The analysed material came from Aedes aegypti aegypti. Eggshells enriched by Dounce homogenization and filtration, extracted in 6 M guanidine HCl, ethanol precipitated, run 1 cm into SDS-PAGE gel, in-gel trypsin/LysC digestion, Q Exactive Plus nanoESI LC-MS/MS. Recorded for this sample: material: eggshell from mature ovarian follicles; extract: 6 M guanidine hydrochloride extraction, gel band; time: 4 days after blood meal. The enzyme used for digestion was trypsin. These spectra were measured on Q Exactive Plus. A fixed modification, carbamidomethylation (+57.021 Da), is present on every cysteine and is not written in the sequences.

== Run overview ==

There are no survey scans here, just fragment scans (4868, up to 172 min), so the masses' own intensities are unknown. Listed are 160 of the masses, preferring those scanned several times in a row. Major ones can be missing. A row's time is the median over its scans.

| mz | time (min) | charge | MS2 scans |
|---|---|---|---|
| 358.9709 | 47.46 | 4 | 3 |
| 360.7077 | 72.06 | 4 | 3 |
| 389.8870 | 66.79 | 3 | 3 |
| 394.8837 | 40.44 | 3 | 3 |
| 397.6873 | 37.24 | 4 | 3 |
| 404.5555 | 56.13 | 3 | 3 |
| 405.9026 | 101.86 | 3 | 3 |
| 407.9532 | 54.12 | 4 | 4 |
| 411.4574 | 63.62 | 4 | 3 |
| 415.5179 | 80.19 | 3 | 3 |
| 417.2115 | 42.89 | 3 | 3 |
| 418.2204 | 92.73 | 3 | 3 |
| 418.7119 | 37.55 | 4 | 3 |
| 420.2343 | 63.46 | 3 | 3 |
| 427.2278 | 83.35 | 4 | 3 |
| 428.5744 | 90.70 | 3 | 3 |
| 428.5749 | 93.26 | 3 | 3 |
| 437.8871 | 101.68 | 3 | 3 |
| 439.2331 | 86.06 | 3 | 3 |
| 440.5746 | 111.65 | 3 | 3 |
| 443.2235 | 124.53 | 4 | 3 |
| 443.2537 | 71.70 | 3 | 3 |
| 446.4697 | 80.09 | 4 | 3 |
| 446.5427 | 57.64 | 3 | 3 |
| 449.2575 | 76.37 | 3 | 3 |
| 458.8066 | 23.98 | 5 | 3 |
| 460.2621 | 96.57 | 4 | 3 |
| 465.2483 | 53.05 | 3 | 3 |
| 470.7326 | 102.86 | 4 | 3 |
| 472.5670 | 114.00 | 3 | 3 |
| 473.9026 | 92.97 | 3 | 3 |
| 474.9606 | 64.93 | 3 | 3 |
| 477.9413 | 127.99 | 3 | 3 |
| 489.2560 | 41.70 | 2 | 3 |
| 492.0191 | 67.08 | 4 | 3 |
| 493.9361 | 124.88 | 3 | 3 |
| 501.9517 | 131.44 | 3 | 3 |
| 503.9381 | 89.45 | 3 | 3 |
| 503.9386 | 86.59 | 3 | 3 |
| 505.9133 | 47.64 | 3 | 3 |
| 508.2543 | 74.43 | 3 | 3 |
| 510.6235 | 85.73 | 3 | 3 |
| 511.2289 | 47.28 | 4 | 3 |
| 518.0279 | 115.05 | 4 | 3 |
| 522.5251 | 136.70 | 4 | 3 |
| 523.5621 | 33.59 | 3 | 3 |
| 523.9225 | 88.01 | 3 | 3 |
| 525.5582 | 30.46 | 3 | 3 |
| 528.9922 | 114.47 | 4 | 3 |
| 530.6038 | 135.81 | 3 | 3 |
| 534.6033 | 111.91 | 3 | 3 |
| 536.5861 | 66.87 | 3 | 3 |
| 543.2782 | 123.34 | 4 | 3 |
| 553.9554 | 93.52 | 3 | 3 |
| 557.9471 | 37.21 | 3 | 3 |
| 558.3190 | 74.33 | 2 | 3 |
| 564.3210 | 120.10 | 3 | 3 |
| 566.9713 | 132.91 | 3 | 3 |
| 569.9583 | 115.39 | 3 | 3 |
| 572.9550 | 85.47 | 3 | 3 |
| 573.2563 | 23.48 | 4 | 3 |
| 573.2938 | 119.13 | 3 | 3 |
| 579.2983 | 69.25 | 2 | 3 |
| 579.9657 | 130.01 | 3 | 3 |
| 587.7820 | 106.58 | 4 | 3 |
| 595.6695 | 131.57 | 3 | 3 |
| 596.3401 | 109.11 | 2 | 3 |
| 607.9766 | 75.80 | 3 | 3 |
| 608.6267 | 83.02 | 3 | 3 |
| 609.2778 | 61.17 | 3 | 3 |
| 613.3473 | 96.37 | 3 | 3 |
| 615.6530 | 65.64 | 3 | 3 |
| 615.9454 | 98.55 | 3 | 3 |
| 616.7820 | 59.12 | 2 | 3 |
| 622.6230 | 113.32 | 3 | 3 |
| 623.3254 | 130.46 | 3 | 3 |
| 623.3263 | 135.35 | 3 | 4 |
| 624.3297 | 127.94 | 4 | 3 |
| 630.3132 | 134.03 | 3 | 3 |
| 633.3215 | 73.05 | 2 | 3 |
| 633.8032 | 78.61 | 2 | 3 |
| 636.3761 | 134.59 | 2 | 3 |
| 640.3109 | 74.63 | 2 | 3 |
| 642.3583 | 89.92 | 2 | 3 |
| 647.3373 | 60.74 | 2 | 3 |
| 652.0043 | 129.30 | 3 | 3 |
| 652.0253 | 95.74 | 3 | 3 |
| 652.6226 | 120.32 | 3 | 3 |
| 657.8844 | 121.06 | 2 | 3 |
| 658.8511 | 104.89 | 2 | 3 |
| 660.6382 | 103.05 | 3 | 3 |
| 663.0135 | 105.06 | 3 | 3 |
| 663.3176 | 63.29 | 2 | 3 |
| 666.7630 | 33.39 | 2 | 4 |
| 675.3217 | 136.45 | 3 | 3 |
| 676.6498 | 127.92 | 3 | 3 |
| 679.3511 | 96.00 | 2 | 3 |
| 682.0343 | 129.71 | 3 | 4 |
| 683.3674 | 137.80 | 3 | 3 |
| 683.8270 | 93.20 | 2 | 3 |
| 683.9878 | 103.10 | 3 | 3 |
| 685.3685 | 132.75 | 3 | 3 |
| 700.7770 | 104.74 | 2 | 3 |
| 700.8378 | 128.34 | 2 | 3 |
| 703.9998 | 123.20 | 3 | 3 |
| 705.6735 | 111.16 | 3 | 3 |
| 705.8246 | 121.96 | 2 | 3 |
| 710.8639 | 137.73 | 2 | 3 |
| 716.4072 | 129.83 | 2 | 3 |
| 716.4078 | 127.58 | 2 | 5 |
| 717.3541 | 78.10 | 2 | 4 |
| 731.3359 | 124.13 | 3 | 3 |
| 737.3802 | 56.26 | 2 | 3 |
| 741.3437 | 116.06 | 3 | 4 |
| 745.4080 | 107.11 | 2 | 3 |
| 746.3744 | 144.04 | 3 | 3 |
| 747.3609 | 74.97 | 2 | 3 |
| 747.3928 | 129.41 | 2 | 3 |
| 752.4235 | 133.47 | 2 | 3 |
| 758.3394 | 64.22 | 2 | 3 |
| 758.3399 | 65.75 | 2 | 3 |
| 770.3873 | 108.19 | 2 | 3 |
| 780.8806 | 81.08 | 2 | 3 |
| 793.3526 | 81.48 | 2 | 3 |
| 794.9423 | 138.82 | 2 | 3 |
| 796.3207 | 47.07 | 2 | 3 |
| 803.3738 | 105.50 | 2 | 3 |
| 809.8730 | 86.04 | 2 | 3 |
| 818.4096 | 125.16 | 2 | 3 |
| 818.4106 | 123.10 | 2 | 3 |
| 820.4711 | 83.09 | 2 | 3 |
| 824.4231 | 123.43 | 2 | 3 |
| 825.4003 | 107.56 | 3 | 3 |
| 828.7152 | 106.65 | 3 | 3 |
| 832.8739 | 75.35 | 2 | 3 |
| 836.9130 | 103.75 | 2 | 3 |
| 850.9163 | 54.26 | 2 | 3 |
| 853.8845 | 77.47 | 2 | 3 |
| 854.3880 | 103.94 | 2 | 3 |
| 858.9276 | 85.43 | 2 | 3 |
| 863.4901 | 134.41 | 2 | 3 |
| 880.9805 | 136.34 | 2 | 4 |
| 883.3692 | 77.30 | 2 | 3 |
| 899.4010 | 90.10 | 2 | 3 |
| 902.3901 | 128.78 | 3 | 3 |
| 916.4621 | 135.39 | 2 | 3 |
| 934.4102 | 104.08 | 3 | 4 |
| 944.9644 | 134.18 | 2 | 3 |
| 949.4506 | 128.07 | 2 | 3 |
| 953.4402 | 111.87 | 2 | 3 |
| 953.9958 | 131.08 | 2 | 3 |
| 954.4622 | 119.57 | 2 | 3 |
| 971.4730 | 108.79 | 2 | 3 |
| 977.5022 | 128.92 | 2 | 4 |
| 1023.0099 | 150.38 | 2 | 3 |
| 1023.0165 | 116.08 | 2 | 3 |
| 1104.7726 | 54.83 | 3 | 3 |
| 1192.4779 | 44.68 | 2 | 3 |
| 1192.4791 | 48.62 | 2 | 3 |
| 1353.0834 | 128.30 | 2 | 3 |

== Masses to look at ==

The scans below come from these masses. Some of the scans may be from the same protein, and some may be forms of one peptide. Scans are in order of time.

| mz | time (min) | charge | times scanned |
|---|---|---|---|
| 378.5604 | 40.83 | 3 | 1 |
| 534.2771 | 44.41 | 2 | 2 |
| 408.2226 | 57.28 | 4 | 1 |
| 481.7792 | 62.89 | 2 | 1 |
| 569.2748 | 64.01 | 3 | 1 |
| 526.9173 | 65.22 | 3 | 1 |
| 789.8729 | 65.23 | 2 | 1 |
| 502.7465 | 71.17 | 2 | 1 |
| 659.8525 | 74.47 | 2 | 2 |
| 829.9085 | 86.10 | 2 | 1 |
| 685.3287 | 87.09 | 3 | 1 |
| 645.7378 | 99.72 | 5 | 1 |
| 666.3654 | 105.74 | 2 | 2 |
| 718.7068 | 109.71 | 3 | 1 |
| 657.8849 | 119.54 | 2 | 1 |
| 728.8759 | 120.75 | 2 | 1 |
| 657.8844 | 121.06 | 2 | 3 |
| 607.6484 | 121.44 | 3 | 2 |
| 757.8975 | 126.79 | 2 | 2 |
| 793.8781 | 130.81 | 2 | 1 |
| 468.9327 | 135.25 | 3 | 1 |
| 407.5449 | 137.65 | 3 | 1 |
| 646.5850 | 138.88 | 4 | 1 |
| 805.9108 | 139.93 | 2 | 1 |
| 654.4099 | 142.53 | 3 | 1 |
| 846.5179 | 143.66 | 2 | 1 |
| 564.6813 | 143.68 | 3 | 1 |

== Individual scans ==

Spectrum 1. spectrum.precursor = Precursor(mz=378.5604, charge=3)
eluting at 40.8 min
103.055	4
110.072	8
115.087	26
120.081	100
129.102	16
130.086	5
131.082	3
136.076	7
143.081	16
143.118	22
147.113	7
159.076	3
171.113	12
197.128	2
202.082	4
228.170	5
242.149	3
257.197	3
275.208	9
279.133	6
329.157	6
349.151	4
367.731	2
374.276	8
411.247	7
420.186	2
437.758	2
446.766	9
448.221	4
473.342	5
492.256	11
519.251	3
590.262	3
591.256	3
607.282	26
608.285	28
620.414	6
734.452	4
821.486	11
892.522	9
Matches:
- AAVASNFVVKK (confidence 99%)
Source protein: Uncharacterized protein (110678777, A0A6I8U4P4)
Fragment matches:
115.087,a2
120.081,imm. F
129.102,y1-H2O
130.086,y1-NH3
131.082,internal AS-CO
143.081,b2
143.118,internal AV-CO
147.113,y1
159.076,internal AS
171.113,internal AV
202.082,internal SN
228.170,internal VK
242.149,b3
257.197,y2-H2O
275.208,y2
349.151,internal SNF
367.731,y6^2+
374.276,y3
411.247,y7^2+
420.186,internal ASNF
437.758,y8-H2O^2+
446.766,y8^2+
448.221,internal SNFV
473.342,y4
620.414,y5
734.452,y6
821.486,y7
892.522,y8

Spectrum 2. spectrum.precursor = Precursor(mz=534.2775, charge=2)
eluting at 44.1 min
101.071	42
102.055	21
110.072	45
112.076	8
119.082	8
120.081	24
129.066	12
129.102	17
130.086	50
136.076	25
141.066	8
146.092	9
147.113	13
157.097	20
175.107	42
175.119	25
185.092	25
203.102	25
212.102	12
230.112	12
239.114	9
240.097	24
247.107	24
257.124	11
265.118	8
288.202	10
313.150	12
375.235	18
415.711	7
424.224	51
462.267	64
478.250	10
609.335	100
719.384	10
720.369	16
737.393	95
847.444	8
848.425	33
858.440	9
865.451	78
Matches:
- TTQQFSSLR (confidence 99%)
Source protein: Uncharacterized protein (110678777, A0A6I8U4P4)
Fragment matches:
101.071,imm. Q
120.081,imm. F
175.107,a2
175.119,y1
185.092,b2-H2O
203.102,b2
212.102,internal TQ-H2O
230.112,internal TQ
257.124,internal QQ
288.202,y2
313.150,b3-H2O
375.235,y3
424.224,y7-H2O^2+
462.267,y4
609.335,y5
719.384,y6-H2O
720.369,y6-NH3
737.393,y6
847.444,y7-H2O
848.425,y7-NH3
865.451,y7

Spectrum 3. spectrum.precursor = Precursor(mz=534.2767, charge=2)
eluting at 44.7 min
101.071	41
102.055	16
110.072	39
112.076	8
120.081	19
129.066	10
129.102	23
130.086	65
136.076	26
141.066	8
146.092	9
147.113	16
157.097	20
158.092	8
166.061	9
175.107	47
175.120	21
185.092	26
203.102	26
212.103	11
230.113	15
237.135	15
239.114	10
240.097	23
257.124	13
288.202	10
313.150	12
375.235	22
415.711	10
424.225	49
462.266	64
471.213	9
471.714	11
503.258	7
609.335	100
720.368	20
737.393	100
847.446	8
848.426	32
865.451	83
Same precursor as scan 2. The peaks in common include scan 2's b2, y1, y2, y3, y4, y5, y6 and y7.
Matches:
- TTQQFSSLR (confidence 99%)
Source protein: Uncharacterized protein (110678777, A0A6I8U4P4)
Fragment matches:
101.071,imm. Q
120.081,imm. F
158.092,y1-NH3
175.107,a2
175.120,y1
185.092,b2-H2O
203.102,b2
212.103,internal TQ-H2O
230.113,internal TQ
257.124,internal QQ
288.202,y2
313.150,b3-H2O
375.235,y3
424.225,y7-H2O^2+
462.266,y4
609.335,y5
720.368,y6-NH3
737.393,y6
847.446,y7-H2O
848.426,y7-NH3
865.451,y7

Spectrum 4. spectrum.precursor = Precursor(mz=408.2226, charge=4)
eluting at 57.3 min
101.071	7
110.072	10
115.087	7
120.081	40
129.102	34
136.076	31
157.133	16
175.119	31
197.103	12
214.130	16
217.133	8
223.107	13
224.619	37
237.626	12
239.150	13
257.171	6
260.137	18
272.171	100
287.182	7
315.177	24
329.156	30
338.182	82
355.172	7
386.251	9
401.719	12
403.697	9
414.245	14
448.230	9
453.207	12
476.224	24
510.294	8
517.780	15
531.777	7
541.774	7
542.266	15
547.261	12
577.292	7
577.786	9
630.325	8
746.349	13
Matches:
- RGTVTDKPFQLDPR (confidence 90%)
Source protein: Uncharacterized protein (110678777, A0A6I8U4P4)
Fragment matches:
101.071,imm. Q
120.081,imm. F
175.119,y1
197.103,b2-NH3
214.130,b2
272.171,y2
287.182,a3
315.177,b3
386.251,a4
414.245,b4
630.325,b6

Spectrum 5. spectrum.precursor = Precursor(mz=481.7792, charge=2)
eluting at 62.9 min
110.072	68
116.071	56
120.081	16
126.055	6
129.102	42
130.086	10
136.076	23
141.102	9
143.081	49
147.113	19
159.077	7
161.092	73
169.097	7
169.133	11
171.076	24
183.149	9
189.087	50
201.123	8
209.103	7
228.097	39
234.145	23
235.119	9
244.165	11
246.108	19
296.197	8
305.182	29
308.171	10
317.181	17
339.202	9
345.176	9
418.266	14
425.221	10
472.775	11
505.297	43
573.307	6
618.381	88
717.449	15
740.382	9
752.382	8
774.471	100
Matches:
- STGVLSLASK (confidence 99%)
Source protein: Uncharacterized protein (110678777, A0A6I8U4P4)
Fragment matches:
129.102,y1-H2O
130.086,y1-NH3
147.113,y1
159.077,internal TG
161.092,a2
171.076,b2-H2O
189.087,b2
201.123,internal LS
228.097,b3-H2O
234.145,y2
246.108,b3
305.182,y3
317.181,a4
345.176,b4
418.266,y4
472.775,p-H2O^2+
505.297,y5
618.381,y6
717.449,y7
774.471,y8

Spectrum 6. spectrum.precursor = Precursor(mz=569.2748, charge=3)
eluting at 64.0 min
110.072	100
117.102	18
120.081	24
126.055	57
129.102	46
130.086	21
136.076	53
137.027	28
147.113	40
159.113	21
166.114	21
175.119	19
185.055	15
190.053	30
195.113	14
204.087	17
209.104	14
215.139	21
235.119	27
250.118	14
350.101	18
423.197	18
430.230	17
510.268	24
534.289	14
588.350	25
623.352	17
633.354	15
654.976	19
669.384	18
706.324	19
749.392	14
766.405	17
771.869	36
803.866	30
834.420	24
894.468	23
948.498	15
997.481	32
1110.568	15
Matches:
- VSDM[+15.9949]FLYKEEATEK (confidence 90%)
Source protein: Uncharacterized protein (110678777, A0A6I8U4P4)
Fragment matches:
120.081,imm. F
129.102,y1-H2O
130.086,y1-NH3
136.076,imm. Y
147.113,y1
159.113,a2
350.101,internal SDM[+15.9949]
430.230,y4-H2O
534.289,internal LYKE
706.324,y6
771.869,y13-CH4SO^2+
803.866,y13^2+
834.420,y7
997.481,y8
1110.568,y9

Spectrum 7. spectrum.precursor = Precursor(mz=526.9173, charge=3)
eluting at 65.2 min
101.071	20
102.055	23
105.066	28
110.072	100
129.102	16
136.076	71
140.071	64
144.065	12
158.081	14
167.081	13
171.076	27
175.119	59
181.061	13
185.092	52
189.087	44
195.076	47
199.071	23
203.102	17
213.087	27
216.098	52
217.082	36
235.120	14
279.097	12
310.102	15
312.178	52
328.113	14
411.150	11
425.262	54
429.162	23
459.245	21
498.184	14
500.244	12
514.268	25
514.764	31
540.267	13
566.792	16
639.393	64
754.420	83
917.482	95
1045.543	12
Matches:
- ETDTSQYDLTLHR (confidence 99%)
Source protein: Uncharacterized protein (110678777, A0A6I8U4P4)
Fragment matches:
101.071,imm. Q
102.055,a1
110.072,imm. H
136.076,imm. Y
171.076,internal TS-H2O
175.119,y1
189.087,internal TS
199.071,internal TD-H2O
203.102,a2
213.087,b2-H2O
216.098,internal SQ
217.082,internal TD
279.097,internal YD
312.178,y2
328.113,b3-H2O
425.262,y3
429.162,b4-H2O
459.245,y7^2+
514.268,y8-H2O^2+
514.764,y8-NH3^2+
566.792,y9^2+
639.393,y5
754.420,y6
917.482,y7
1045.543,y8

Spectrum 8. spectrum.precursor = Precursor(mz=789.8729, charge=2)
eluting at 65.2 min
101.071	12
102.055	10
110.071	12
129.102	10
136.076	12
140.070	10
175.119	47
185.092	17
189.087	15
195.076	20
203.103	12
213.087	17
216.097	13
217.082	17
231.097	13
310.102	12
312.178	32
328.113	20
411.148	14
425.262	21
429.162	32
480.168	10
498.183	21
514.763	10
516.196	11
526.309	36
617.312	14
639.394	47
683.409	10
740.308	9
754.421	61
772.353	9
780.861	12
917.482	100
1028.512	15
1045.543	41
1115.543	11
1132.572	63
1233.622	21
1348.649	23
Same neutral mass as scan 7, in a different charge state and at about the same time. The peaks in common include that scan's y1, y2, y3, y5, y6, y7 and y8.
Matches:
- ETDTSQYDLTLHR (confidence 99%)
Source protein: Uncharacterized protein (110678777, A0A6I8U4P4)
Fragment matches:
101.071,imm. Q
102.055,a1
110.071,imm. H
136.076,imm. Y
175.119,y1
189.087,internal TS
203.103,a2
213.087,b2-H2O
216.097,internal SQ
217.082,internal TD
231.097,b2
312.178,y2
328.113,b3-H2O
425.262,y3
429.162,b4-H2O
514.763,y8-NH3^2+
516.196,b5-H2O
526.309,y4
617.312,y10^2+
639.394,y5
754.421,y6
780.861,p-H2O^2+
917.482,y7
1028.512,y8-NH3
1045.543,y8
1115.543,y9-NH3
1132.572,y9
1233.622,y10
1348.649,y11

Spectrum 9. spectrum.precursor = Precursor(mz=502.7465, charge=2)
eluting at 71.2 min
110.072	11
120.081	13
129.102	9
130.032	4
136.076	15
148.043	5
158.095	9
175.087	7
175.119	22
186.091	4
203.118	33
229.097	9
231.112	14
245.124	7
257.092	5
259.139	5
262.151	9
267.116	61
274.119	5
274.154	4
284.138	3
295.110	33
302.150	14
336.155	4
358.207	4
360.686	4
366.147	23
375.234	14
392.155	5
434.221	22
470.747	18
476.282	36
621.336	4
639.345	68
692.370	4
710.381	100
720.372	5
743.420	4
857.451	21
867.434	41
Matches:
- M[+15.9949]FAYTLSR (confidence 99%)
Source protein: Uncharacterized protein (110678777, A0A6I8U4P4)
Fragment matches:
120.081,imm. F
136.076,imm. Y
175.119,y1
231.112,b2-CH4SO
245.124,y2-NH3
262.151,y2
267.116,a2
295.110,b2
302.150,b3-CH4SO
336.155,internal AYT
358.207,y3-NH3
366.147,b3
375.234,y3
470.747,p-CH4SO^2+
476.282,y4
621.336,y5-H2O
639.345,y5
692.370,y6-H2O
710.381,y6
857.451,y7

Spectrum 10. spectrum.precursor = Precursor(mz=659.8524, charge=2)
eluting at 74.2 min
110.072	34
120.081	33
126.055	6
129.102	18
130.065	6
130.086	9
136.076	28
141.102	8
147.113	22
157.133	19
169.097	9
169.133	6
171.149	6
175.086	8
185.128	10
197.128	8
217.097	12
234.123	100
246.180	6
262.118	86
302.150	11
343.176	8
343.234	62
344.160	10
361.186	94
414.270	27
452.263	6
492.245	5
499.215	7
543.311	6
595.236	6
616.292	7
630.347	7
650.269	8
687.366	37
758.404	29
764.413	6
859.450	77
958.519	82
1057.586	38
Matches:
- NFVVTAGSEAPVK (confidence 99%)
Source protein: Uncharacterized protein (110678777, A0A6I8U4P4)
Fragment matches:
120.081,imm. F
129.102,y1-H2O
130.086,y1-NH3
141.102,internal AP-CO
147.113,y1
169.097,internal AP
169.133,internal PV-CO
197.128,internal PV
234.123,a2
246.180,y2
262.118,b2
343.176,b3-H2O
343.234,y3
344.160,b3-NH3
361.186,b3
414.270,y4
543.311,y5
630.347,y6
687.366,y7
758.404,y8
859.450,y9
958.519,y10
1057.586,y11

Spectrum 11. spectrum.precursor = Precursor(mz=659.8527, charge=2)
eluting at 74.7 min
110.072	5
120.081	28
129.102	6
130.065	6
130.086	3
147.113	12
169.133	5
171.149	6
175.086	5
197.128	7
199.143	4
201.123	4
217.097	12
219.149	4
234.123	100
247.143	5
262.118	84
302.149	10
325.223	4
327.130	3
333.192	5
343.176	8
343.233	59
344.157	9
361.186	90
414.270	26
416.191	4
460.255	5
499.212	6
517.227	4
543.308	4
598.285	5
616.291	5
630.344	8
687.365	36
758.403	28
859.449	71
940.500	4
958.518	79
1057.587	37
Same precursor as scan 10. The peaks in common include that scan's y4, y5, y6, y7, y8, y9, y10 and y11.
Matches:
- NFVVTAGSEAPVK (confidence 99%)
Source protein: Uncharacterized protein (110678777, A0A6I8U4P4)
Fragment matches:
120.081,imm. F
129.102,y1-H2O
130.086,y1-NH3
147.113,y1
169.133,internal PV-CO
171.149,internal VV-CO
197.128,internal PV
199.143,internal VV
201.123,internal VT
219.149,internal FV-CO
234.123,a2
247.143,internal FV
262.118,b2
325.223,y3-H2O
333.192,a3
343.176,b3-H2O
343.233,y3
344.157,b3-NH3
361.186,b3
414.270,y4
460.255,b4
543.308,y5
630.344,y6
687.365,y7
758.403,y8
859.449,y9
940.500,y10-H2O
958.518,y10
1057.587,y11

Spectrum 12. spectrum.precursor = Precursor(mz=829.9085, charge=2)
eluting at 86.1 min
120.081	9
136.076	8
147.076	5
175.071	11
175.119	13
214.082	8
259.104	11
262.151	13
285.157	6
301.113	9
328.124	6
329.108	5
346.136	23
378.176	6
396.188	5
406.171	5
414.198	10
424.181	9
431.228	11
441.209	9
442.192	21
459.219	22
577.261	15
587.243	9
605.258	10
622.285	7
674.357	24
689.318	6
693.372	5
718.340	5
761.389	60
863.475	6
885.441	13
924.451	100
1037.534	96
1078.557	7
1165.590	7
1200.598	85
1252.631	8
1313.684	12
Matches:
- SSGNLYLYSGNQISR (confidence 99%)
Source protein: Uncharacterized protein (110678777, A0A6I8U4P4)
Fragment matches:
136.076,imm. Y
147.076,a2
175.071,b2
175.119,y1
214.082,b3-H2O
259.104,internal SGN
262.151,y2
285.157,internal GNL
328.124,b4-H2O
329.108,b4-NH3
346.136,b4
441.209,b5-H2O
442.192,b5-NH3
459.219,b5
605.258,b6-NH3
622.285,b6
674.357,y6
718.340,b7-NH3
761.389,y7
924.451,y8
1037.534,y9
1200.598,y10
1313.684,y11

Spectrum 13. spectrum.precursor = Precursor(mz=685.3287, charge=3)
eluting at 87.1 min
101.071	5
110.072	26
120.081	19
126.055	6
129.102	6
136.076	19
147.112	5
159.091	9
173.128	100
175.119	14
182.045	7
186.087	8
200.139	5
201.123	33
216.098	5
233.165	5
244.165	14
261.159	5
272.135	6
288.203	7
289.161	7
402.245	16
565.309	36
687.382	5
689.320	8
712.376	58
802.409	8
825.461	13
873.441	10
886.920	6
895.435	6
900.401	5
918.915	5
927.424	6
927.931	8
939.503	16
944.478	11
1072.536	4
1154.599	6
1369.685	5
Matches:
- SLAEM[+15.9949]HSQSQNLFYLNR (confidence 99%)
Source protein: Uncharacterized protein (110678777, A0A6I8U4P4)
Fragment matches:
101.071,imm. Q
110.072,imm. H
120.081,imm. F
136.076,imm. Y
173.128,a2
175.119,y1
201.123,b2
216.098,internal SQ
233.165,internal LF-CO
244.165,a3
261.159,internal LF
272.135,y2-NH3
289.161,y2
402.245,y3
565.309,y4
712.376,y5
825.461,y6
895.435,y15-CH4SO^2+
918.915,y15-NH3^2+
927.424,y15^2+
927.931,y15^2+ isotope
939.503,y7
1154.599,y9
1369.685,y11

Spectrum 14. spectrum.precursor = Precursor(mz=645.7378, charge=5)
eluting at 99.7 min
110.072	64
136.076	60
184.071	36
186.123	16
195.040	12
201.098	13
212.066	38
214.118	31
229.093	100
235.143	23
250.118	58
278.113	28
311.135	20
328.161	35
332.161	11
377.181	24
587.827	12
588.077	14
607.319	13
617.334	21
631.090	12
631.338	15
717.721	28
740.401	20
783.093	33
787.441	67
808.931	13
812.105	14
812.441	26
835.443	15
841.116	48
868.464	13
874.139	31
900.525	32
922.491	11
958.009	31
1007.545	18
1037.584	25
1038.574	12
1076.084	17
Matches:
- NNVNYVSSPVHVANLHTQNVHIGLNTINR (confidence 99%)
Source protein: Uncharacterized protein (110678777, A0A6I8U4P4)
Fragment matches:
110.072,imm. H
136.076,imm. Y
186.123,internal NV-CO
201.098,a2
212.066,b2-NH3
214.118,internal NV
229.093,b2
250.118,internal NY-CO
278.113,internal NY
311.135,b3-NH3
328.161,b3
377.181,internal VNY
617.334,y5
717.721,y19^3+
740.401,y13^2+
783.093,y21^3+
787.441,y7
808.931,y14^2+
812.105,y22^3+
812.441,y22^3+ isotope
841.116,y23^3+
874.139,y24^3+
900.525,y8
922.491,y16^2+
958.009,y17^2+
1007.545,y18^2+
1037.584,y9
1076.084,y19^2+

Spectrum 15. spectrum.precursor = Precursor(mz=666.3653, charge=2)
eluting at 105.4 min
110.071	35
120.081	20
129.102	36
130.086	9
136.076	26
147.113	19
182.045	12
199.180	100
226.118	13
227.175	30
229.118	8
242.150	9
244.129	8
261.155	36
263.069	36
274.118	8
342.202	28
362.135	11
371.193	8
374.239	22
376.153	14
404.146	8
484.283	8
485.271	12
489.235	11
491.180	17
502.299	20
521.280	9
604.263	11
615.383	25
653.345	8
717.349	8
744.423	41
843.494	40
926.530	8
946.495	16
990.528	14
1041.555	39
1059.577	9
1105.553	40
Matches:
- LLDM[+15.9949]VEIQLNK (confidence 99%)
Source protein: Uncharacterized protein (110678777, A0A6I8U4P4)
Fragment matches:
129.102,y1-H2O
130.086,y1-NH3
147.113,y1
199.180,a2
227.175,b2
229.118,internal LD
242.150,internal IQ
244.129,y2-NH3
261.155,y2
263.069,internal DM[+15.9949]
342.202,b3
362.135,internal DM[+15.9949]V
371.193,internal EIQ
374.239,y3
376.153,internal LDM[+15.9949]
485.271,y4-NH3
489.235,b4
491.180,internal DM[+15.9949]VE
502.299,y4
615.383,y5
653.345,b6-CH4SO
717.349,b6
744.423,y6
843.494,y7
926.530,y8-CH4SO
990.528,y8
1041.555,y9-CH4SO
1105.553,y9

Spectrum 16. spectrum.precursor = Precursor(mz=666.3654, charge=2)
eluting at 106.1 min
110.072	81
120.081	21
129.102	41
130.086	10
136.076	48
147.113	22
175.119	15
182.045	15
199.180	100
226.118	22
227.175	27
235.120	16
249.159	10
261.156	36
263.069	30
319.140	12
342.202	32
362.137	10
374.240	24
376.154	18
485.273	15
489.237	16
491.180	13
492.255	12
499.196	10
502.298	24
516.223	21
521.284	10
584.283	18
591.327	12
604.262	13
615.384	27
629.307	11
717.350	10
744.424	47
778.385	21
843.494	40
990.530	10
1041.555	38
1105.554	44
Same precursor as scan 15. The peaks in common include that scan's y2, y3, y4, y5, y6, y7, y8 and y9.
Matches:
- LLDM[+15.9949]VEIQLNK (confidence 99%)
Source protein: Uncharacterized protein (110678777, A0A6I8U4P4)
Fragment matches:
129.102,y1-H2O
130.086,y1-NH3
147.113,y1
199.180,a2
227.175,b2
261.156,y2
263.069,internal DM[+15.9949]
342.202,b3
362.137,internal DM[+15.9949]V
374.240,y3
376.154,internal LDM[+15.9949]
485.273,y4-NH3
489.237,b4
491.180,internal DM[+15.9949]VE
502.298,y4
615.384,y5
717.350,b6
744.424,y6
843.494,y7
990.530,y8
1041.555,y9-CH4SO
1105.554,y9

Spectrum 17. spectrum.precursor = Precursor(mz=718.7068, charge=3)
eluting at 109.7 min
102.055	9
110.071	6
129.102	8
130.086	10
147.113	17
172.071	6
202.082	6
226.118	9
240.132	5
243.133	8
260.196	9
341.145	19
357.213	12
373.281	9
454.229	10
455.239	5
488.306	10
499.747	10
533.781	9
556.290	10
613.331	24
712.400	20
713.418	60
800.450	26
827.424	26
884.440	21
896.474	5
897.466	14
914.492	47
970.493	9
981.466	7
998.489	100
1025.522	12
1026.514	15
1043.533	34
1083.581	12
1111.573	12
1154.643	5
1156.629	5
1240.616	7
Matches:
- VDRIEVDGNIENSPQDLLK (confidence 99%)
Source protein: Uncharacterized protein (110678777, A0A6I8U4P4)
Fragment matches:
102.055,imm. E
129.102,y1-H2O
130.086,y1-NH3
147.113,y1
172.071,internal GN
202.082,internal NS
226.118,internal PQ
243.133,internal IE
260.196,y2
341.145,internal PQD
357.213,y6^2+
373.281,y3
454.229,internal PQDL
488.306,y4
499.747,b9^2+
556.290,b10^2+
613.331,b5
712.400,b6
713.418,y6
800.450,y7
827.424,b7
884.440,b8
896.474,y8-H2O
897.466,y8-NH3
914.492,y8
970.493,a9
981.466,b9-NH3
998.489,b9
1025.522,y9-H2O
1026.514,y9-NH3
1043.533,y9
1083.581,a10
1111.573,b10
1156.629,y10
1240.616,b11

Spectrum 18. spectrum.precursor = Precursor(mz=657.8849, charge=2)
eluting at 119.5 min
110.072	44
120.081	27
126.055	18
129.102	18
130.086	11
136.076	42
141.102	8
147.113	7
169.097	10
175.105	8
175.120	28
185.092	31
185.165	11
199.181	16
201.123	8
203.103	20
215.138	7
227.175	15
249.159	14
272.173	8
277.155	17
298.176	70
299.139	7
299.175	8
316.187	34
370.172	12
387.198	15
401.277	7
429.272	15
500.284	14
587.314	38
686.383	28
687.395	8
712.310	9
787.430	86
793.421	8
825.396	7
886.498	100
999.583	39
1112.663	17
Matches:
- TTLIVTVSLPDR (confidence 99%)
Source protein: Uncharacterized protein (110678777, A0A6I8U4P4)
Fragment matches:
175.105,a2
175.120,y1
185.092,b2-H2O
199.181,internal LI-CO
201.123,internal VT
203.103,b2
215.138,internal TL
227.175,internal LI
298.176,b3-H2O
316.187,b3
370.172,y3-NH3
387.198,y3
401.277,a4
429.272,b4
500.284,y4
587.314,y5
686.383,y6
787.430,y7
886.498,y8
999.583,y9
1112.663,y10

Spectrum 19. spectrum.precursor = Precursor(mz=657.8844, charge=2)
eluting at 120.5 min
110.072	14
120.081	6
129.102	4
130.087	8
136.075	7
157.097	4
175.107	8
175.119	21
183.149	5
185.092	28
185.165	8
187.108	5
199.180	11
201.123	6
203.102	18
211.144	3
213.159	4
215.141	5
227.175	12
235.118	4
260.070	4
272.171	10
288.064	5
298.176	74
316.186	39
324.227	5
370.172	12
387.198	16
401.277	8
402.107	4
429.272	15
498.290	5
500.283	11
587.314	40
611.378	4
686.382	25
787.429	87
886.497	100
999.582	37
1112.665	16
The same precursor as scan 18. Recurring here: that scan's y3, y4, y5, y6, y7, y8, y9 and y10.
Matches:
- TTLIVTVSLPDR (confidence 99%)
Source protein: Uncharacterized protein (110678777, A0A6I8U4P4)
Fragment matches:
175.107,a2
175.119,y1
183.149,internal LP-CO
185.092,b2-H2O
185.165,internal IV-CO
187.108,internal VS
199.180,internal LI-CO
201.123,internal VT
203.102,b2
211.144,internal LP
213.159,internal IV
215.141,internal TL
227.175,internal LI
298.176,b3-H2O
316.186,b3
370.172,y3-NH3
387.198,y3
401.277,a4
429.272,b4
500.283,y4
587.314,y5
611.378,b6-H2O
686.382,y6
787.429,y7
886.497,y8
999.582,y9
1112.665,y10

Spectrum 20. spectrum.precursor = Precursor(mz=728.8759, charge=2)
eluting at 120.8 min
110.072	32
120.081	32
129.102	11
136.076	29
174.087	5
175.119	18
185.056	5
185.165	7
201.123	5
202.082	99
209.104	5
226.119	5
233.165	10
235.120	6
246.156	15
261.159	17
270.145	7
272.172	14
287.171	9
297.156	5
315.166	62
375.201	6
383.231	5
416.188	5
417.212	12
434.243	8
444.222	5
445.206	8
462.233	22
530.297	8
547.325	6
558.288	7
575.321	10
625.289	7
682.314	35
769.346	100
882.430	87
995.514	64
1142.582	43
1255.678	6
Matches:
- SNLFLISGYSEAR (confidence 99%)
Source protein: Uncharacterized protein (110678777, A0A6I8U4P4)
Fragment matches:
120.081,imm. F
136.076,imm. Y
174.087,a2
175.119,y1
185.056,b2-NH3
201.123,internal IS
202.082,b2
233.165,internal LF-CO
246.156,y2
261.159,internal LF
287.171,a3
297.156,b3-H2O
315.166,b3
375.201,y3
434.243,a4
444.222,b4-H2O
445.206,b4-NH3
462.233,b4
547.325,a5
558.288,b5-NH3
575.321,b5
625.289,y5
682.314,y6
769.346,y7
882.430,y8
995.514,b9
1142.582,y10

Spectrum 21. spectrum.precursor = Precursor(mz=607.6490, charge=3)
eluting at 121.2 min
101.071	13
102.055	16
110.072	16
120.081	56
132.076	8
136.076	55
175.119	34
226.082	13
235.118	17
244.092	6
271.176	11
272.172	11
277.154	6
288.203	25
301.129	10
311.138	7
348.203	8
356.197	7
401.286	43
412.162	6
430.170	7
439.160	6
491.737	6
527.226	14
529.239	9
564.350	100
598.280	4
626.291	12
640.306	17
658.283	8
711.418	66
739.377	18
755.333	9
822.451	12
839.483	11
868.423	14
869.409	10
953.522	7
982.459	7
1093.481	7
Matches:
- LPHYEVENQFYILR (confidence 99%)
Source protein: Uncharacterized protein (110678777, A0A6I8U4P4)
Fragment matches:
101.071,imm. Q
102.055,imm. E
110.072,imm. H
120.081,imm. F
136.076,imm. Y
175.119,y1
226.082,internal EN-H2O
235.118,internal PH
244.092,internal EN
271.176,y2-NH3
277.154,internal YI
288.203,y2
301.129,internal HY
311.138,internal FY
348.203,b3
401.286,y3
412.162,internal HYE-H2O
430.170,internal HYE
491.737,b8^2+
527.226,internal PHYE
529.239,internal HYEV
564.350,y4
626.291,internal PHYEV
640.306,b5
711.418,y5
739.377,b6
755.333,internal PHYEVE
822.451,y6-NH3
839.483,y6
868.423,b7
953.522,y7
982.459,b8
1093.481,b9-NH3

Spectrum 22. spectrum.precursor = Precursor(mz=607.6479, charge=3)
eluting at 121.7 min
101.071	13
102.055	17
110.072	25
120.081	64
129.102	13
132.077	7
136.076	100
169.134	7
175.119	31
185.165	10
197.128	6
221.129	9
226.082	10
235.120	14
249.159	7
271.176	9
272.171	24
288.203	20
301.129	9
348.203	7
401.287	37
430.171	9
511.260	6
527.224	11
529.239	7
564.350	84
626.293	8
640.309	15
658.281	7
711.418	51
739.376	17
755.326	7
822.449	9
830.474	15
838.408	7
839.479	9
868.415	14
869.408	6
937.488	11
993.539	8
Same precursor as scan 21. Recurring here: scan 21's b6, b7, y1, y2, y3, y4, y5 and y6.
Matches:
- LPHYEVENQFYILR (confidence 99%)
Source protein: Uncharacterized protein (110678777, A0A6I8U4P4)
Fragment matches:
101.071,imm. Q
102.055,imm. E
110.072,imm. H
120.081,imm. F
136.076,imm. Y
175.119,y1
235.120,internal PH
271.176,y2-NH3
288.203,y2
301.129,internal HY
348.203,b3
401.287,y3
430.171,internal HYE
511.260,b4
527.224,internal PHYE
529.239,internal HYEV
564.350,y4
626.293,internal PHYEV
640.309,b5
711.418,y5
739.376,b6
822.449,y6-NH3
839.479,y6
868.415,b7

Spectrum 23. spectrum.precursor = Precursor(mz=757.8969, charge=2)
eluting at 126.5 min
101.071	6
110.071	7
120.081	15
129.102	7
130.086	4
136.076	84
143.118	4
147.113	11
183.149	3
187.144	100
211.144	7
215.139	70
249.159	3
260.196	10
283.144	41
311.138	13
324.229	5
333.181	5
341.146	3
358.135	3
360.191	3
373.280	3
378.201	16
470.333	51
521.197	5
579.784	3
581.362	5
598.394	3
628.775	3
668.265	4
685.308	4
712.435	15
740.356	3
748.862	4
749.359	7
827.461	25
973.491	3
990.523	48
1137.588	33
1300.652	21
Matches:
- TLYFYDNQPLLK (confidence 99%)
Source protein: Uncharacterized protein (110678777, A0A6I8U4P4)
Fragment matches:
101.071,imm. Q
120.081,imm. F
129.102,y1-H2O
130.086,y1-NH3
136.076,imm. Y
147.113,y1
183.149,internal PL-CO
187.144,a2
211.144,internal PL
215.139,b2
260.196,y2
283.144,internal YF-CO
311.138,internal YF
324.229,internal PLL
358.135,internal DNQ
360.191,b3-H2O
373.280,y3
378.201,b3
470.333,y4
521.197,internal YDNQ
581.362,y5-NH3
598.394,y5
712.435,y6
827.461,y7
973.491,y8-NH3
990.523,y8
1137.588,y9
1300.652,y10

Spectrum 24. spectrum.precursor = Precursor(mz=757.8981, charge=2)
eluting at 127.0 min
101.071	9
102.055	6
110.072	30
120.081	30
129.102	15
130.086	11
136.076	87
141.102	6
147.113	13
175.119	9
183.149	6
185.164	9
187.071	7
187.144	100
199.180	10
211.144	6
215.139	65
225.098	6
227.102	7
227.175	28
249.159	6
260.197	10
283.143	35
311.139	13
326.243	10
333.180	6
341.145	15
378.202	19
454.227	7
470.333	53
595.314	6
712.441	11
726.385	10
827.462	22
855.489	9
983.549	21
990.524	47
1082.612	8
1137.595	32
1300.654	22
Same precursor as scan 23. Shared peaks include that scan's y1, y2, y4, y6, y7, y8, y9 and y10.
Matches:
- TLYFYDNQPLLK (confidence 99%)
Source protein: Uncharacterized protein (110678777, A0A6I8U4P4)
Fragment matches:
101.071,imm. Q
120.081,imm. F
129.102,y1-H2O
130.086,y1-NH3
136.076,imm. Y
147.113,y1
183.149,internal PL-CO
187.144,a2
199.180,internal LL-CO
211.144,internal PL
215.139,b2
227.175,internal LL
260.197,y2
283.143,internal YF-CO
311.139,internal YF
378.202,b3
470.333,y4
712.441,y6
827.462,y7
990.524,y8
1137.595,y9
1300.654,y10

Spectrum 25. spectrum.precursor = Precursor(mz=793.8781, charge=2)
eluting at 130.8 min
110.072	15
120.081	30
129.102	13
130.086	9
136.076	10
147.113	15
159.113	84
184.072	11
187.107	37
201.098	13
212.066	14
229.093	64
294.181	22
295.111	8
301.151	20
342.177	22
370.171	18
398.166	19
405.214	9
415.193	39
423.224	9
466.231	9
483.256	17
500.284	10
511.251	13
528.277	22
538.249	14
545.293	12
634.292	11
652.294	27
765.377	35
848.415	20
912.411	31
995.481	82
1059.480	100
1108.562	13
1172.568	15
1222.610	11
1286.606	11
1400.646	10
Matches:
- SVNNIFM[+15.9949]LNDEFK (confidence 99%)
Source protein: Uncharacterized protein (110678777, A0A6I8U4P4)
Fragment matches:
120.081,imm. F
129.102,y1-H2O
130.086,y1-NH3
147.113,y1
159.113,a2
187.107,b2
201.098,internal NN-CO
229.093,internal NN
294.181,y2
295.111,internal FM[+15.9949]
301.151,b3
342.177,internal NNI
398.166,b4-NH3
405.214,y3-H2O
415.193,b4
423.224,y3
500.284,a5
511.251,b5-NH3
528.277,b5
538.249,y4
652.294,y5
765.377,y6
848.415,y7-CH4SO
912.411,y7
995.481,y8-CH4SO
1059.480,y8
1108.562,y9-CH4SO
1172.568,y9
1222.610,y10-CH4SO
1286.606,y10
1400.646,y11

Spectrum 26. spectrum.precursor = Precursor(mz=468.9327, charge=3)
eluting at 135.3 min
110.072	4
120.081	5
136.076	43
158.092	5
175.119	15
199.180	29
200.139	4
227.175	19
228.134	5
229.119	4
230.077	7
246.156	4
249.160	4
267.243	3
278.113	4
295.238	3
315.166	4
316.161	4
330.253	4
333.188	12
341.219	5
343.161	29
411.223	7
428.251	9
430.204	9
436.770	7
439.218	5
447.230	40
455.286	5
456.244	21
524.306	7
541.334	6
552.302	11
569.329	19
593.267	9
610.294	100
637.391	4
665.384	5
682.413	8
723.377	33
Matches:
- LILDNILYNSAR (confidence 99%)
Source protein: a variant or close relative of Uncharacterized protein (110678777, A0A6I8U4P4)
Fragment matches:
136.076,imm. Y
158.092,y1-NH3
175.119,y1
199.180,a2
200.139,internal NI-CO
227.175,b2
228.134,internal NI
229.119,internal LD
230.077,internal DN
246.156,y2
278.113,internal YN
316.161,y3-NH3
333.188,y3
341.219,internal NIL
343.161,internal LDN
430.204,y4-NH3
447.230,y4
455.286,b4
456.244,internal ILDN
541.334,a5
552.302,b5-NH3
569.329,b5
593.267,y5-NH3
610.294,y5
665.384,b6-NH3
682.413,b6
723.377,y6

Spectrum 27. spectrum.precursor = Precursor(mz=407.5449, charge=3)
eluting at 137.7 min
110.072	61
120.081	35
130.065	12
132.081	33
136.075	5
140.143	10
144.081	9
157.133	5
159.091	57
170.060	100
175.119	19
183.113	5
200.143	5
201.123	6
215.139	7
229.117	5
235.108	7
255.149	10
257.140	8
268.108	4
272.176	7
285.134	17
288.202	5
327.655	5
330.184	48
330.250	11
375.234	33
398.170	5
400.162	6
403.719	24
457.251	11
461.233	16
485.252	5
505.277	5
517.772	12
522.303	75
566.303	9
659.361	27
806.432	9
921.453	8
Matches:
- WLDFHFSLR (confidence 99%)
Source protein: Uncharacterized protein (110678777, A0A6I8U4P4)
Fragment matches:
110.072,imm. H
120.081,imm. F
159.091,imm. W
175.119,y1
183.113,internal SL-H2O
201.123,internal SL
229.117,internal LD
235.108,internal FS
257.140,internal FH-CO
272.176,a2
285.134,internal FH
288.202,y2
330.184,y5^2+
375.234,y3
400.162,internal DFH
403.719,y6^2+
461.233,y7^2+
485.252,internal HFSL
505.277,y4-NH3
517.772,y8^2+
522.303,y4
659.361,y5
806.432,y6
921.453,y7

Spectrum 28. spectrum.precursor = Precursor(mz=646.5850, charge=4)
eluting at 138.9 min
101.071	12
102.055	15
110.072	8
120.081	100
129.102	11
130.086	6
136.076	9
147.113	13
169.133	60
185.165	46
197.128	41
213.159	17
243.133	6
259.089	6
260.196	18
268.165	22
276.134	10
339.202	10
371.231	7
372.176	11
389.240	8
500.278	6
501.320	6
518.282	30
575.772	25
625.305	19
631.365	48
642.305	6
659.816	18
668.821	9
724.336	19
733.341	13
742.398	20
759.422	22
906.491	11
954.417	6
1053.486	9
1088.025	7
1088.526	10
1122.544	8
Matches:
- LVPVAATSDIHEEVSEFQIEELK (confidence 90%)
Source protein: Uncharacterized protein (110678777, A0A6I8U4P4)
Fragment matches:
101.071,imm. Q
102.055,imm. E
110.072,imm. H
120.081,imm. F
129.102,y1-H2O
130.086,y1-NH3
147.113,y1
169.133,internal VP-CO
185.165,a2
197.128,internal VP
213.159,b2
243.133,internal IE
260.196,y2
268.165,internal PVA
276.134,internal FQ
339.202,internal PVAA
371.231,y3-H2O
372.176,internal IEE
389.240,y3
518.282,y4
631.365,y5
742.398,y6-NH3
759.422,y6
906.491,y7
1088.025,y19^2+
1088.526,y19^2+ isotope

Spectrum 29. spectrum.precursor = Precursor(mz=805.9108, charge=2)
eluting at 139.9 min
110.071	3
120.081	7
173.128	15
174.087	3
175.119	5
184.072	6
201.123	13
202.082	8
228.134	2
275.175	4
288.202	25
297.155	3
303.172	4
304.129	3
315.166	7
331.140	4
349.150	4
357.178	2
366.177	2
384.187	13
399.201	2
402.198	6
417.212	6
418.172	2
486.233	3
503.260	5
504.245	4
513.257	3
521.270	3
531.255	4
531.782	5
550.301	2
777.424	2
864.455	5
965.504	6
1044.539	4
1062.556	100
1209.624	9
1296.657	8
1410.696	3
Matches:
- SLNSFPTSNIFDLR (confidence 99%)
Source protein: Uncharacterized protein (110678777, A0A6I8U4P4)
Fragment matches:
120.081,imm. F
173.128,a2
174.087,internal NS-CO
175.119,y1
184.072,internal NS-H2O
201.123,b2
202.082,internal NS
228.134,internal LN
288.202,y2
297.155,b3-H2O
315.166,b3
331.140,internal NSF-H2O
349.150,internal NSF
384.187,b4-H2O
402.198,b4
531.255,b5-H2O
531.782,y9^2+
550.301,y4
777.424,y6
864.455,y7
965.504,y8
1044.539,y9-H2O
1062.556,y9
1209.624,y10
1296.657,y11
1410.696,y12

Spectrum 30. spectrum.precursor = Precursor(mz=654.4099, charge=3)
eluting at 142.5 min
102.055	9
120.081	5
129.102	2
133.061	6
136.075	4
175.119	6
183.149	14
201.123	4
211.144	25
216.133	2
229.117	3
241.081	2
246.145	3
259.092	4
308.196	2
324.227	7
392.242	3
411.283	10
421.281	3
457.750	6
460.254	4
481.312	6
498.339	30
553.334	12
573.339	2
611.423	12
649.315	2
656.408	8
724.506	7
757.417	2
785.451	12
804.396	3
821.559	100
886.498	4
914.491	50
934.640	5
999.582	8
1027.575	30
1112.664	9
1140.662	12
Matches:
- LRLSSVEELLPLIPIIR (confidence 99%)
Source protein: a variant or close relative of Uncharacterized protein (110678777, A0A6I8U4P4)
Fragment matches:
102.055,imm. E
175.119,y1
183.149,internal LP-CO
201.123,internal LS
211.144,internal LP
229.117,internal VE
241.081,internal EE-H2O
259.092,internal EE
324.227,internal LLP
411.283,y7^2+
421.281,internal PLIP
457.750,b8^2+
481.312,y4-NH3
498.339,y4
611.423,y5
656.408,b6
724.506,y6
785.451,b7
821.559,y7
886.498,a8
914.491,b8
934.640,y8
999.582,a9
1027.575,b9
1112.664,a10
1140.662,b10

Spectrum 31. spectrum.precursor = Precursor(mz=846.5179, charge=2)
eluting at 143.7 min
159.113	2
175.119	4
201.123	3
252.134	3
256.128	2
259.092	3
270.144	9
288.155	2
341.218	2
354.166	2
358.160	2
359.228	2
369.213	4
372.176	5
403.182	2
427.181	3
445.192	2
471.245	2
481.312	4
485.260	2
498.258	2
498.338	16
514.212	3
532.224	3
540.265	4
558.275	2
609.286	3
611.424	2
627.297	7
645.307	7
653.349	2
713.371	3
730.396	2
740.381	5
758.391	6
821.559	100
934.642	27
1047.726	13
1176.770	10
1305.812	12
Against scan 30, this peptide measures about 269.19 Da lighter. Recurring here: scan 30's y1, y4, y5, y7 and y8. Moved by the same mass: that scan's b8 to 645.307 (b6 here), b9 to 758.391 (b7 here).
Matches:
- LSSVEELLPLIPIIR (confidence 99%)
Source protein: a variant or close relative of Uncharacterized protein (110678777, A0A6I8U4P4)
Fragment matches:
175.119,y1
201.123,b2
259.092,internal EE
270.144,b3-H2O
288.155,b3
354.166,internal EEL-H2O
358.160,internal VEE
369.213,b4-H2O
372.176,internal EEL
403.182,internal SSVE
445.192,internal SVEE
471.245,internal VEEL
481.312,y4-NH3
485.260,internal EELL
498.258,b5-H2O
498.338,y4
611.424,y5
627.297,b6-H2O
645.307,b6
730.396,a7
740.381,b7-H2O
758.391,b7
821.559,y7
934.642,y8
1047.726,y9
1176.770,y10
1305.812,y11

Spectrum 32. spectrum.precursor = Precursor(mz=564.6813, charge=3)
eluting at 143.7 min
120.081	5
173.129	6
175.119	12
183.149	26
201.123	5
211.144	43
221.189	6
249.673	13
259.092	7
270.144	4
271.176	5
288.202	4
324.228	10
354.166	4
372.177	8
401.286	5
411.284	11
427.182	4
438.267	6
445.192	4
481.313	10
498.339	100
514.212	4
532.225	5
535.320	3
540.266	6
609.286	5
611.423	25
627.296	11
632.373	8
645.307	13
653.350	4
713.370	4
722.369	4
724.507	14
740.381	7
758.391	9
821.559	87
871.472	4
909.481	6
Same neutral mass as scan 31, at another charge and at about the same time. Recurring here: scan 31's b2, b6, b7, y1, y4, y5 and y7.
Matches:
- LSSVEELLPLIPIIR (confidence 99%)
Source protein: a variant or close relative of Uncharacterized protein (110678777, A0A6I8U4P4)
Fragment matches:
173.129,a2
175.119,y1
183.149,internal LP-CO
201.123,b2
211.144,internal LP
249.673,y4^2+
259.092,internal EE
270.144,b3-H2O
271.176,y2-NH3
288.202,y2
324.228,internal LLP
354.166,internal EEL-H2O
372.177,internal EEL
401.286,y3
411.284,y7^2+
445.192,internal SVEE
481.313,y4-NH3
498.339,y4
611.423,y5
627.296,b6-H2O
645.307,b6
724.507,y6
740.381,b7-H2O
758.391,b7
821.559,y7
871.472,b8

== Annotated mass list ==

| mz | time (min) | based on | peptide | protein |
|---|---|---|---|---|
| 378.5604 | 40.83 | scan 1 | AAVASNFVVKK | Uncharacterized protein (A0A6I8U4P4) |
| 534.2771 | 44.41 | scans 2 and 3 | TTQQFSSLR | Uncharacterized protein (A0A6I8U4P4) |
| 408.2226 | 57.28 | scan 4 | RGTVTDKPFQLDPR | Uncharacterized protein (A0A6I8U4P4) |
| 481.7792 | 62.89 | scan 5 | STGVLSLASK | Uncharacterized protein (A0A6I8U4P4) |
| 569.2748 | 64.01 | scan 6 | VSDM[+15.9949]FLYKEEATEK | Uncharacterized protein (A0A6I8U4P4) |
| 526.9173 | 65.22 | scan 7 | ETDTSQYDLTLHR | Uncharacterized protein (A0A6I8U4P4) |
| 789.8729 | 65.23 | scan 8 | ETDTSQYDLTLHR | Uncharacterized protein (A0A6I8U4P4) |
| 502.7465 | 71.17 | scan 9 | M[+15.9949]FAYTLSR | Uncharacterized protein (A0A6I8U4P4) |
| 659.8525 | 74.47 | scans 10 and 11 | NFVVTAGSEAPVK | Uncharacterized protein (A0A6I8U4P4) |
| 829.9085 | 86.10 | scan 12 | SSGNLYLYSGNQISR | Uncharacterized protein (A0A6I8U4P4) |
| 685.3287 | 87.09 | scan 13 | SLAEM[+15.9949]HSQSQNLFYLNR | Uncharacterized protein (A0A6I8U4P4) |
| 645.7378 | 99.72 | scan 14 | NNVNYVSSPVHVANLHTQNVHIGLNTINR | Uncharacterized protein (A0A6I8U4P4) |
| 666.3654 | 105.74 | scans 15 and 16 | LLDM[+15.9949]VEIQLNK | Uncharacterized protein (A0A6I8U4P4) |
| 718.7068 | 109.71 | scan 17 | VDRIEVDGNIENSPQDLLK | Uncharacterized protein (A0A6I8U4P4) |
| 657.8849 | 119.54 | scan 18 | TTLIVTVSLPDR | Uncharacterized protein (A0A6I8U4P4) |
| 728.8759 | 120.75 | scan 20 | SNLFLISGYSEAR | Uncharacterized protein (A0A6I8U4P4) |
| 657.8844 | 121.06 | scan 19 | TTLIVTVSLPDR | Uncharacterized protein (A0A6I8U4P4) |
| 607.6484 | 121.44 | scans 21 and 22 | LPHYEVENQFYILR | Uncharacterized protein (A0A6I8U4P4) |
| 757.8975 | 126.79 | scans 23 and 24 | TLYFYDNQPLLK | Uncharacterized protein (A0A6I8U4P4) |
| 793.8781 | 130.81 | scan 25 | SVNNIFM[+15.9949]LNDEFK | Uncharacterized protein (A0A6I8U4P4) |
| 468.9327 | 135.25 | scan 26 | LILDNILYNSAR | a variant or close relative of Uncharacterized protein (A0A6I8U4P4) |
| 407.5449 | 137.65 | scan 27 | WLDFHFSLR | Uncharacterized protein (A0A6I8U4P4) |
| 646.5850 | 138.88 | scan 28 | LVPVAATSDIHEEVSEFQIEELK | Uncharacterized protein (A0A6I8U4P4) |
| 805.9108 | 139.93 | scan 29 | SLNSFPTSNIFDLR | Uncharacterized protein (A0A6I8U4P4) |
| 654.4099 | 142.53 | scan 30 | LRLSSVEELLPLIPIIR | a variant or close relative of Uncharacterized protein (A0A6I8U4P4) |
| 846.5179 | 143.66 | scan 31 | LSSVEELLPLIPIIR | a variant or close relative of Uncharacterized protein (A0A6I8U4P4) |
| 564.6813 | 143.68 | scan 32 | LSSVEELLPLIPIIR | a variant or close relative of Uncharacterized protein (A0A6I8U4P4) |

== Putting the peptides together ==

- Scans 1, 2, 3, 4, 5, 6, 7, 8, 9, 10, 11, 12, 13, 14, 15, 16, 17, 18, 19, 20, 21, 22, 23, 24, 25, 26, 27, 28, 29, 30, 31 and 32: 24 peptides of Uncharacterized protein (110678777, A0A6I8U4P4) or of its close relatives.